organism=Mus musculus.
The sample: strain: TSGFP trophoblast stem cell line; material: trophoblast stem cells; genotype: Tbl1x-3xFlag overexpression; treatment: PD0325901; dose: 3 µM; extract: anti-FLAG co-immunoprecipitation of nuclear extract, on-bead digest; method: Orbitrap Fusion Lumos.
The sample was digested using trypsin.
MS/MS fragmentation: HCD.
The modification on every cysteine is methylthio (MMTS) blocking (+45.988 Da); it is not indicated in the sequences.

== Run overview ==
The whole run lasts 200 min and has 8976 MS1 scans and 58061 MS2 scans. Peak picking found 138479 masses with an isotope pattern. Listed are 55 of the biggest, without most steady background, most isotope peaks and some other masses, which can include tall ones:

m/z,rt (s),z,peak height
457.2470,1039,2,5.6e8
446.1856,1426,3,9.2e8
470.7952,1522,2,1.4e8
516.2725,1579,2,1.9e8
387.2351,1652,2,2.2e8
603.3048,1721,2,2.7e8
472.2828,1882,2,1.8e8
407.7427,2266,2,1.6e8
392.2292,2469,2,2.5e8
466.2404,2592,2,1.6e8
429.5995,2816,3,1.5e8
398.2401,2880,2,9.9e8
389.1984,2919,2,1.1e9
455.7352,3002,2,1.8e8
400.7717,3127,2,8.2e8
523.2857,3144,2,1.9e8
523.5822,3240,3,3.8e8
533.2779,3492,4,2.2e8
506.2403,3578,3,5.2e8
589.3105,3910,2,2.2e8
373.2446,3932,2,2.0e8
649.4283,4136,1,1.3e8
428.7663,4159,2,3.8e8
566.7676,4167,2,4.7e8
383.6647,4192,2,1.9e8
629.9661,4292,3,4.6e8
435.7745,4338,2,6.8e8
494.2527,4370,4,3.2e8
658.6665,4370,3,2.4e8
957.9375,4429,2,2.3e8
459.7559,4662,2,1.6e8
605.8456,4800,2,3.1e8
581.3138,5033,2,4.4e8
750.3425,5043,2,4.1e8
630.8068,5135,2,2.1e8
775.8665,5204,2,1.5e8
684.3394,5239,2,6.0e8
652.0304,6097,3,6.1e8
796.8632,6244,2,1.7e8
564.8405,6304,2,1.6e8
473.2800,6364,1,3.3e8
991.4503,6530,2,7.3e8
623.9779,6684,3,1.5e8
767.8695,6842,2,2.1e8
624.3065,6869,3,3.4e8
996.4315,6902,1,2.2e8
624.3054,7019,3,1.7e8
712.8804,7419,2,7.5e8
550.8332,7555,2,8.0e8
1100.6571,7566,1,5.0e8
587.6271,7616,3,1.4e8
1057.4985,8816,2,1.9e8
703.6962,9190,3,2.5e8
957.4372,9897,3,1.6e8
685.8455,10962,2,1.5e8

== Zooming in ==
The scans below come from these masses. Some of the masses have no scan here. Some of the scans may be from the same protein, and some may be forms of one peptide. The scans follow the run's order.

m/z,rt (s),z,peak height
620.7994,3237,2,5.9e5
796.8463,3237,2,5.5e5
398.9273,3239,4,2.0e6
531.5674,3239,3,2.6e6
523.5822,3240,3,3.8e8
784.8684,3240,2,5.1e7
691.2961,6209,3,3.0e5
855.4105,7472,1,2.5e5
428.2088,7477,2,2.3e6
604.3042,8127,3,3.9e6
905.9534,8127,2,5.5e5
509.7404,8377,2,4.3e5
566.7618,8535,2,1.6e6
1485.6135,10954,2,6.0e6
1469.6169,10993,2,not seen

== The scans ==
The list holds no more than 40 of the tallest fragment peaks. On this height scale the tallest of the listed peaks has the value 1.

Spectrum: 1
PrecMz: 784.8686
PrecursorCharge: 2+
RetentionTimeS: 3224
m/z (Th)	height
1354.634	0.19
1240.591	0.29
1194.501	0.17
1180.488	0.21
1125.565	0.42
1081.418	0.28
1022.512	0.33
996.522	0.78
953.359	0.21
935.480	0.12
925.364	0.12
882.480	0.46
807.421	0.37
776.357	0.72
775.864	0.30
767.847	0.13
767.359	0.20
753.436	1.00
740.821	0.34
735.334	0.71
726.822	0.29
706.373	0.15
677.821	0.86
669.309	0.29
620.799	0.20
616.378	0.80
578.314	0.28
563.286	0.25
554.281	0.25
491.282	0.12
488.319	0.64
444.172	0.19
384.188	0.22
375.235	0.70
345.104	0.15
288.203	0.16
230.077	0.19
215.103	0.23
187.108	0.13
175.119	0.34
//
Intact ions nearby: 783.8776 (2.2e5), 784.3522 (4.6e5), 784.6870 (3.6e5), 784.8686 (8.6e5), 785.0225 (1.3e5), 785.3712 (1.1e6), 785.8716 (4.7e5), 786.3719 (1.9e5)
Matches:
- VDNDENEHQLSLR | 99%
Protein: Nucleophosmin (Npm1, Q61937)
Peak annotations: 175.12 -> y1+, 288.20 -> y2+, 375.24 -> y3+, 488.32 -> y4+, 616.38 -> y5+, 753.44 -> y6+, 882.48 -> y7+, 996.52 -> y8+, 1125.57 -> y9+, 563.29 -> y9++, 1240.59 -> y10+, 620.80 -> y10++, 1354.63 -> y11+, 677.82 -> y11++, 735.33 -> y12++, 215.10 -> b2+, 444.17 -> b4+, 953.36 -> b8+, 1081.42 -> b9+, 1194.50 -> b10+, 554.28 -> y9-H2O++, 669.31 -> y11-NH3++, 726.82 -> y12-NH3++, 187.11 -> a2+, 925.36 -> a8+, 775.86 -> prec-H2O++, 776.36 -> prec-NH3++, 230.08 -> internal-DN, 345.10 -> internal-DND

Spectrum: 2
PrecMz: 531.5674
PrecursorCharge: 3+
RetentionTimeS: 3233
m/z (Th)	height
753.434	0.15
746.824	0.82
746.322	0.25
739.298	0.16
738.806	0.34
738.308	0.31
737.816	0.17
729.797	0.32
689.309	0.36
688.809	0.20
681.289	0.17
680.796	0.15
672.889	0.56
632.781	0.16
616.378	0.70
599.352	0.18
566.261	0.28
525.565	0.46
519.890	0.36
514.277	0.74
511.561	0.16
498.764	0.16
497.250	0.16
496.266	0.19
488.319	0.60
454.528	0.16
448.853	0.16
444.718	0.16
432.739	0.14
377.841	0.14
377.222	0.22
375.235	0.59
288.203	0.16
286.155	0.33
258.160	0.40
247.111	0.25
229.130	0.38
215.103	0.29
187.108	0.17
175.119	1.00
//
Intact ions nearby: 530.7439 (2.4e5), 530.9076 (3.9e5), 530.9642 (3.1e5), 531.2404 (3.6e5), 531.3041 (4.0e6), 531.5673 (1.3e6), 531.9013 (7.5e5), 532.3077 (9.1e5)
Against scan 1, this peptide measures about 23.96 Da heavier. Shared peaks include scan 1's b2+, y1+, y2+, y3+, y4+, y5+ and y6+. Shifted by that mass, divided by the ion's charge: scan 1's y10++ to 632.78.
Matches:
- VDNDENEHQLSLR, carrying an aluminium ion in place of three protons (+23.958 Da) at an undetermined site | 90%
Protein: Nucleophosmin (Npm1, Q61937)
Peak annotations: 175.12 -> y1+, 288.20 -> y2+, 375.24 -> y3+, 488.32 -> y4+, 616.38 -> y5+, 753.43 -> y6+, 377.22 -> y6++, 498.76 -> y8++, 632.78 -> y10++, 215.10 -> b2+, 599.35 -> y5-NH3+, 432.74 -> y7-H2O++, 680.80 -> y11-H2O++, 681.29 -> y11-NH3++, 738.31 -> y12-H2O++, 738.81 -> y12-NH3++, 187.11 -> a2+, 525.57 -> prec-H2O+++

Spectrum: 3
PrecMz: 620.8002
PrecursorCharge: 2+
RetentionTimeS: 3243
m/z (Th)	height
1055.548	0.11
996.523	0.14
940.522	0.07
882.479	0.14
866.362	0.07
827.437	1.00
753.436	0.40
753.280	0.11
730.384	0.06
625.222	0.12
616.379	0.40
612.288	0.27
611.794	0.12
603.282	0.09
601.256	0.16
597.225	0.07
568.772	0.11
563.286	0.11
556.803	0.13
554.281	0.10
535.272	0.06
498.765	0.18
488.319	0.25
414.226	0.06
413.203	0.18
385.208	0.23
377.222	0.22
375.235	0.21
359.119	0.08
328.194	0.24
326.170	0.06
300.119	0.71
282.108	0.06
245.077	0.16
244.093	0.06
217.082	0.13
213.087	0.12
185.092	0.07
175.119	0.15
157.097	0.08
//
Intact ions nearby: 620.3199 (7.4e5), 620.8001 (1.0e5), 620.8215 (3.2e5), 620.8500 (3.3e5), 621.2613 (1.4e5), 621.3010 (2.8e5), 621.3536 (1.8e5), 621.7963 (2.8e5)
Relative to scan 1, this peptide measures about 328.14 Da lighter. The peaks in common include scan 1's y1+, y3+, y4+, y5+, y6+, y7+, y8+ and y9++. Moved by the same mass: scan 1's b8+ to 625.22 (b5+ here), b9+ to 753.28 (b6+ here), b10+ to 866.36 (b7+ here).
Matches:
- DENEHQLSLR | 99%
Protein: Nucleophosmin (Npm1, Q61937)
Peak annotations: 175.12 -> y1+, 375.24 -> y3+, 488.32 -> y4+, 616.38 -> y5+, 753.44 -> y6+, 377.22 -> y6++, 882.48 -> y7+, 996.52 -> y8+, 498.77 -> y8++, 563.29 -> y9++, 245.08 -> b2+, 359.12 -> b3+, 625.22 -> b5+, 753.28 -> b6+, 866.36 -> b7+, 554.28 -> y9-H2O++, 217.08 -> a2+, 597.23 -> a5+, 611.79 -> prec-H2O++, 612.29 -> prec-NH3++, 244.09 -> internal-EN

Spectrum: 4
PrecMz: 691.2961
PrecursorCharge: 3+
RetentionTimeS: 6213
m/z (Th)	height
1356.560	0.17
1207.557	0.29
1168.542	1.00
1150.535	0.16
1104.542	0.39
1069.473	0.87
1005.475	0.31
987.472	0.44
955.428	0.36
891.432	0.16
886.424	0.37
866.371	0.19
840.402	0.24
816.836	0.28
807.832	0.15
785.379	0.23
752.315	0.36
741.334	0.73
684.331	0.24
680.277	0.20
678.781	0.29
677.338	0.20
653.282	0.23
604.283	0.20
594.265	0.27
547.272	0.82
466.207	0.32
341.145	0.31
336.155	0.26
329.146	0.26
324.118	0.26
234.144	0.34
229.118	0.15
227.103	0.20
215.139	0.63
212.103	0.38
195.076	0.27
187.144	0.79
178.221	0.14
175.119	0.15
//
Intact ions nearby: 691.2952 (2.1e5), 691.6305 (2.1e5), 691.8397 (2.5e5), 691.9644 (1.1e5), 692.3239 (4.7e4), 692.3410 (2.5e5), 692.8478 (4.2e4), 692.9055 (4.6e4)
Matches:
- NPEVEFCGYTTTHPSESK | 99%
Protein: DNA-directed RNA polymerases I and III subunit RPAC2 (Polr1d, P97304)
Peak annotations: 234.14 -> y2+, 547.27 -> y5+, 684.33 -> y6+, 785.38 -> y7+, 886.42 -> y8+, 987.47 -> y9+, 1150.54 -> y10+, 1207.56 -> y11+, 604.28 -> y11++, 1356.56 -> y12+, 678.78 -> y12++, 752.32 -> y13++, 816.84 -> y14++, 866.37 -> y15++, 653.28 -> y17+++, 212.10 -> b2+, 341.15 -> b3+, 807.83 -> y14-H2O++, 195.08 -> b2-NH3+, 324.12 -> b3-NH3+, 227.10 -> internal-PE, 229.12 -> internal-EV
Likely co-fragmented peptide: TIVNDVFQGSM[+15.9949]R [z=2] - 175.12 -> y1+, 215.14 -> b2+, 466.21 -> y4+, 594.27 -> y5+, 741.33 -> y6+, 840.40 -> y7+, 955.43 -> y8+, 1069.47 -> y9+, 1168.54 -> y10+

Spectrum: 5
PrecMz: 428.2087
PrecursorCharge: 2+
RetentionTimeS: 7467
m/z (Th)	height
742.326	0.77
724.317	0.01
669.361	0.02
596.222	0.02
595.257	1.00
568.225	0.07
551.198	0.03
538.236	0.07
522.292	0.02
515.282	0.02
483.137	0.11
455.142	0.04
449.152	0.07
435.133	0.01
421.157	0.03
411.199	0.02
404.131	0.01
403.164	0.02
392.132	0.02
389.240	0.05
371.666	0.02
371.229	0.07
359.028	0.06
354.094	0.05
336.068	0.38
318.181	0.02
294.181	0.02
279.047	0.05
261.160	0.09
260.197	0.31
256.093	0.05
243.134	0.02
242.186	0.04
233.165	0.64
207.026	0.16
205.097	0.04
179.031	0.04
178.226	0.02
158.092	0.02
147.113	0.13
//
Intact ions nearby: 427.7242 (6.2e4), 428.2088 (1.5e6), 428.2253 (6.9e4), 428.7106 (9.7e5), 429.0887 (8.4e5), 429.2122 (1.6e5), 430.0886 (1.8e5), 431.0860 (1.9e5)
Matches:
- LFGCELK | 99%
Protein: Nucleophosmin (Npm1, Q61937)
Peak annotations: 147.11 -> y1+, 260.20 -> y2+, 389.24 -> y3+, 538.24 -> y4+, 595.26 -> y5+, 742.33 -> y6+, 371.67 -> y6++, 261.16 -> b2+, 318.18 -> b3+, 596.22 -> b5+, 242.19 -> y2-H2O+, 371.23 -> y3-H2O+, 724.32 -> y6-H2O+, 233.17 -> a2+, 568.23 -> a5+, 179.03 -> internal-GC-CO, 205.10 -> internal-FG, 207.03 -> internal-GC, 243.13 -> internal-EL, 279.05 -> internal-CE, 336.07 -> internal-GCE, 354.09 -> internal-FGC, 392.13 -> internal-CEL, 449.15 -> internal-GCEL, 483.14 -> internal-FGCE

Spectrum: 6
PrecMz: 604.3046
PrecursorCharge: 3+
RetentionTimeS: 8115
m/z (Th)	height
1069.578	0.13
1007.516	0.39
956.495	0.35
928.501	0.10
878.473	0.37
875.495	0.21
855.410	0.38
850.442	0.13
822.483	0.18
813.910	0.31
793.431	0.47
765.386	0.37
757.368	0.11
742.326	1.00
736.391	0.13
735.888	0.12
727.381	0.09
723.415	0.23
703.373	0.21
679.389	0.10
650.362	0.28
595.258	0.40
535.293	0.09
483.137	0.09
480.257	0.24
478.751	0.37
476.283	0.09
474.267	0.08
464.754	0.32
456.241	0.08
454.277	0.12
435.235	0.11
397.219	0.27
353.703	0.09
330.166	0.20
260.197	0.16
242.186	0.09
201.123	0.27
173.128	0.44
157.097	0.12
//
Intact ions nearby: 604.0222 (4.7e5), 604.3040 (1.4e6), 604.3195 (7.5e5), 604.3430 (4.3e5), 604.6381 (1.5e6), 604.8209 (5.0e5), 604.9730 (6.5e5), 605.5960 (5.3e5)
Against scan 5, the neutral mass is about 955.49 Da heavier. Recurring here: scan 5's y2+, y5+ and y6+.
Matches:
- SPLRPQNYLFGCELK | 99%
Protein: Nucleophosmin (Npm1, Q61937)
Peak annotations: 260.20 -> y2+, 595.26 -> y5+, 742.33 -> y6+, 855.41 -> y7+, 757.37 -> y12++, 813.91 -> y13++, 454.28 -> b4+, 679.39 -> b6+, 793.43 -> b7+, 397.22 -> b7++, 956.50 -> b8+, 478.75 -> b8++, 1069.58 -> b9+, 535.29 -> b9++, 242.19 -> y2-H2O+, 157.10 -> a2+, 928.50 -> a8+, 483.14 -> internal-FGCE

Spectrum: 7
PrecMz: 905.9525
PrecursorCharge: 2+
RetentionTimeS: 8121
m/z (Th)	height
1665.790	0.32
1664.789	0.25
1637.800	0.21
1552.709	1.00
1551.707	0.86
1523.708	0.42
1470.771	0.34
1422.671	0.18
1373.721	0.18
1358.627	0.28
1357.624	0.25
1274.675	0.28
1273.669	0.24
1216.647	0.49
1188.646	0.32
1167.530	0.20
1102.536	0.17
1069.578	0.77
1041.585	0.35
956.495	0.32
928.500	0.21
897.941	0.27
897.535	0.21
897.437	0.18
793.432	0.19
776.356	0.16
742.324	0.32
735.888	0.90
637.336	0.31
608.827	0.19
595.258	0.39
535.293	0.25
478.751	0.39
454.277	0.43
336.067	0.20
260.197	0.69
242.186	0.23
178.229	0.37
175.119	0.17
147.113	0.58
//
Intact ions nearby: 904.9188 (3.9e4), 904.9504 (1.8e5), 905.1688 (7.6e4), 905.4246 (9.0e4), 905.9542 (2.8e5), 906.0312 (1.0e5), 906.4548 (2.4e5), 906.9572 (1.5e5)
Same neutral mass as scan 6, in a different charge state and at about the same time. Shared peaks include scan 6's b7+, b8+, b8++, b9+, b9++, y2+, y5+ and y6+.
Matches:
- SPLRPQNYLFGCELK | 99%
Protein: Nucleophosmin (Npm1, Q61937)
Peak annotations: 147.11 -> y1+, 260.20 -> y2+, 595.26 -> y5+, 742.32 -> y6+, 1357.62 -> y11+, 454.28 -> b4+, 793.43 -> b7+, 956.50 -> b8+, 478.75 -> b8++, 1069.58 -> b9+, 535.29 -> b9++, 1216.65 -> b10+, 608.83 -> b10++, 1273.67 -> b11+, 637.34 -> b11++, 1422.67 -> b12+, 1551.71 -> b13+, 776.36 -> b13++, 1664.79 -> b14+, 242.19 -> y2-H2O+, 928.50 -> a8+, 1041.59 -> a9+, 1188.65 -> a10+, 1523.71 -> a13+, 897.44 -> prec-NH3++, 336.07 -> internal-GCE, 897.94 -> prec-NH3++ 13C, 1274.68 -> b11+ 13C, 1358.63 -> y11+ 13C, 1552.71 -> b13+ 13C, 1665.79 -> b14+ 13C

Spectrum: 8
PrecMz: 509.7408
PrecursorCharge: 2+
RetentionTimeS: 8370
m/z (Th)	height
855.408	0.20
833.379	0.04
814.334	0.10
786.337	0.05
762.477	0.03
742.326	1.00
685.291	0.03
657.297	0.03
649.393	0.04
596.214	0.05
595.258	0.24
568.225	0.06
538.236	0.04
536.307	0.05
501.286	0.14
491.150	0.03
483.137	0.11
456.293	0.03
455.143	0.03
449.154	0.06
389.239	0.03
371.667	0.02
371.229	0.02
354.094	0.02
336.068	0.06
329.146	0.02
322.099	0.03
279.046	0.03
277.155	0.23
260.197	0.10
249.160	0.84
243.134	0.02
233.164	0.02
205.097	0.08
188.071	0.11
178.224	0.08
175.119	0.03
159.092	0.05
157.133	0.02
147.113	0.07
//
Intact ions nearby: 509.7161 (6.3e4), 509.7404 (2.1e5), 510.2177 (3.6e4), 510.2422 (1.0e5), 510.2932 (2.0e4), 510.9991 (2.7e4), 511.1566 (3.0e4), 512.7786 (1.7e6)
Against scan 5, this peptide measures about 163.06 Da heavier. The peaks in common include that scan's y1+, y2+, y3+, y4+, y5+, y6+ and y6++.
Matches:
- YLFGCELK | 99%
Protein: Nucleophosmin (Npm1, Q61937)
Peak annotations: 147.11 -> y1+, 260.20 -> y2+, 389.24 -> y3+, 538.24 -> y4+, 595.26 -> y5+, 742.33 -> y6+, 371.67 -> y6++, 855.41 -> y7+, 277.16 -> b2+, 371.23 -> y3-H2O+, 249.16 -> a2+, 205.10 -> internal-FG, 243.13 -> internal-EL, 279.05 -> internal-CE, 336.07 -> internal-GCE, 354.09 -> internal-FGC, 449.15 -> internal-GCEL, 483.14 -> internal-FGCE

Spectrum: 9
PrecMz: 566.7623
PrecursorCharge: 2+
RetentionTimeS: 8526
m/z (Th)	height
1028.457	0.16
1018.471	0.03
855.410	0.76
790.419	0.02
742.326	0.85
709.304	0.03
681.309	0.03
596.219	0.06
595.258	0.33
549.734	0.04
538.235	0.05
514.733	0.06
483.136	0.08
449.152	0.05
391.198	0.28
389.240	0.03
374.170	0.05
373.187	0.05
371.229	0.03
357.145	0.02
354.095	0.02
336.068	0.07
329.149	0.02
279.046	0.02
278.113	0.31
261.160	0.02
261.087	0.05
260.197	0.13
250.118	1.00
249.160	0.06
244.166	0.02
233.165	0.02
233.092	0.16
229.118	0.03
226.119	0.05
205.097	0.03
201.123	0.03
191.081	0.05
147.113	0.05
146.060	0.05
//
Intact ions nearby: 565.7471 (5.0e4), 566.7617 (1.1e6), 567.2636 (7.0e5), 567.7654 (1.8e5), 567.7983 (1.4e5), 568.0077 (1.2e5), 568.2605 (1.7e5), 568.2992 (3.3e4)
Compared with scan 8, the neutral mass is about 114.04 Da heavier. Recurring here: that scan's y1+, y2+, y3+, y4+, y5+, y6+ and y7+. Moved by the same mass: scan 8's b2+ to 391.20 (b3+ here).
Matches:
- NYLFGCELK | 99%
Protein: Nucleophosmin (Npm1, Q61937)
Peak annotations: 147.11 -> y1+, 260.20 -> y2+, 389.24 -> y3+, 538.24 -> y4+, 595.26 -> y5+, 742.33 -> y6+, 855.41 -> y7+, 1018.47 -> y8+, 278.11 -> b2+, 391.20 -> b3+, 371.23 -> y3-H2O+, 261.09 -> b2-NH3+, 373.19 -> b3-H2O+, 374.17 -> b3-NH3+, 250.12 -> a2+, 205.10 -> internal-FG, 233.17 -> internal-LF-CO, 261.16 -> internal-LF, 279.05 -> internal-CE, 336.07 -> internal-GCE, 354.10 -> internal-FGC, 449.15 -> internal-GCEL, 483.14 -> internal-FGCE

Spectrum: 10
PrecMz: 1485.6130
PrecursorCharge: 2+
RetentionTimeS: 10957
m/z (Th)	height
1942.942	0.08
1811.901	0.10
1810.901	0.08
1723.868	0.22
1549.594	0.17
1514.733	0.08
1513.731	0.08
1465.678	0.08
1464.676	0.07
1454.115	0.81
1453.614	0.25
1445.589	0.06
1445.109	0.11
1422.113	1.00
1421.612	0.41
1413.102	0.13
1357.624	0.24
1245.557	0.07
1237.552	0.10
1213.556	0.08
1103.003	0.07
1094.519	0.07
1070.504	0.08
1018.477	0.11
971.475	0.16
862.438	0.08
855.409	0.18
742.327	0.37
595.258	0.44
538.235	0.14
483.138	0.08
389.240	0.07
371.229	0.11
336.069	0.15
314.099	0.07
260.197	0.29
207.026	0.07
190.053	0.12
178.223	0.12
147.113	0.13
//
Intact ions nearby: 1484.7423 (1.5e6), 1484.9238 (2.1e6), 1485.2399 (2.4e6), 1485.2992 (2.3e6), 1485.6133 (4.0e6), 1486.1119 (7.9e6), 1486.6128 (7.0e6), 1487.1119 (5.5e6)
Relative to scan 6, the neutral mass is about 1159.32 Da heavier. Shared peaks include that scan's y2+, y5+, y6+ and y7+.
Matches:
- [+42.0106]-M[+15.9949]EDSM[+15.9949]DMDMSPLRPQNYLFGCELK | 70%
- [+42.0106]-M[+15.9949]EDSMDM[+15.9949]DMSPLRPQNYLFGCELK | 20%
- [+42.0106]-MEDSM[+15.9949]DM[+15.9949]DMSPLRPQNYLFGCELK | 5%
The fragments leave the site open.
Protein: Nucleophosmin (Npm1, Q61937)
Peak annotations, assuming the first: 147.11 -> y1+, 260.20 -> y2+, 389.24 -> y3+, 538.24 -> y4+, 595.26 -> y5+, 742.33 -> y6+, 855.41 -> y7+, 1018.48 -> y8+, 1357.62 -> y11+, 1513.73 -> y12+, 1723.87 -> y14+, 862.44 -> y14++, 1810.90 -> y15+, 971.48 -> y16++, 190.05 -> b1+, 371.23 -> y3-H2O+, 1549.59 -> b13-CH4SO+, 1453.61 -> prec-CH4SO++, 207.03 -> internal-GC, 336.07 -> internal-GCE, 483.14 -> internal-FGCE, 1454.12 -> prec-CH4SO++ 13C, 1514.73 -> y12+ 13C, 1811.90 -> y15+ 13C

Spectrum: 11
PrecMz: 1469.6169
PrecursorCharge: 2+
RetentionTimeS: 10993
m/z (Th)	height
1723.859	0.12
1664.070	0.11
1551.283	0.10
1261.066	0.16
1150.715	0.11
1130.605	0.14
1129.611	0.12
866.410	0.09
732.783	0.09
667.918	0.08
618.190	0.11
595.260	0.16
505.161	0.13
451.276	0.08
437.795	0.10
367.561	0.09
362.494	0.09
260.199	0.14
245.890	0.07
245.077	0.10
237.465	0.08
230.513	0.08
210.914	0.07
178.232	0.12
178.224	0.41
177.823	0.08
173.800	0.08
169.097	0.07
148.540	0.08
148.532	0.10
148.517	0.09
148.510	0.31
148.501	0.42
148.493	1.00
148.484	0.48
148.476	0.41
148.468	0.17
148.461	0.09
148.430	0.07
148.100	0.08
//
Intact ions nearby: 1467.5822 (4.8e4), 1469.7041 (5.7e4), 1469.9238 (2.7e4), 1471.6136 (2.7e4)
Matches:
- [+42.0106]-MEDSMDMDMSPLRPQNYLFGCELK | 60%
Protein: Nucleophosmin (Npm1, Q61937), if the peptide is right
Peak annotations: 260.20 -> y2+, 595.26 -> y5+, 1723.86 -> y14+, 1261.07 -> y21++, 505.16 -> b4+, 618.19 -> b5-H2O+

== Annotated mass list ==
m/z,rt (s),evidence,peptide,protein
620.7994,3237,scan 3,DENEHQLSLR,Npm1
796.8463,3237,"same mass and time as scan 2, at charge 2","VDNDENEHQLSLR and an aluminium ion in place of three protons (+23.958 Da), position not fixed by the fragments",Npm1
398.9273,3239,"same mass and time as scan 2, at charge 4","VDNDENEHQLSLR and an aluminium ion in place of three protons (+23.958 Da), position not fixed by the fragments",Npm1
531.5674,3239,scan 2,"VDNDENEHQLSLR, carrying an aluminium ion in place of three protons (+23.958 Da) at an undetermined site",Npm1
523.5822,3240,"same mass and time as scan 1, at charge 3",VDNDENEHQLSLR,Npm1
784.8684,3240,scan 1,VDNDENEHQLSLR,Npm1
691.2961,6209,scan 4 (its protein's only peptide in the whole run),NPEVEFCGYTTTHPSESK,Polr1d (rests on one peptide)
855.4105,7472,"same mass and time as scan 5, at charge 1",LFGCELK,Npm1
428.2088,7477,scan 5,LFGCELK,Npm1
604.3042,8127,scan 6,SPLRPQNYLFGCELK,Npm1
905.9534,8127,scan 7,SPLRPQNYLFGCELK,Npm1
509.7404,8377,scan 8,YLFGCELK,Npm1
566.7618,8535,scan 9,NYLFGCELK,Npm1
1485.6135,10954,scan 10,[+42.0106]-M[+15.9949]EDSM[+15.9949]DMDMSPLRPQNYLFGCELK (site uncertain),Npm1
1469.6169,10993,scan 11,[+42.0106]-MEDSMDMDMSPLRPQNYLFGCELK (uncertain),"Npm1, if the peptide is right"

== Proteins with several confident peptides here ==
- Scans 1, 2, 3, 5, 6, 7, 8, 9 and 10: 7 peptides of Nucleophosmin (Npm1, Q61937). These scans cover residues 1-24 and 33-45 of its 292 residues. Scan 11 may belong here too.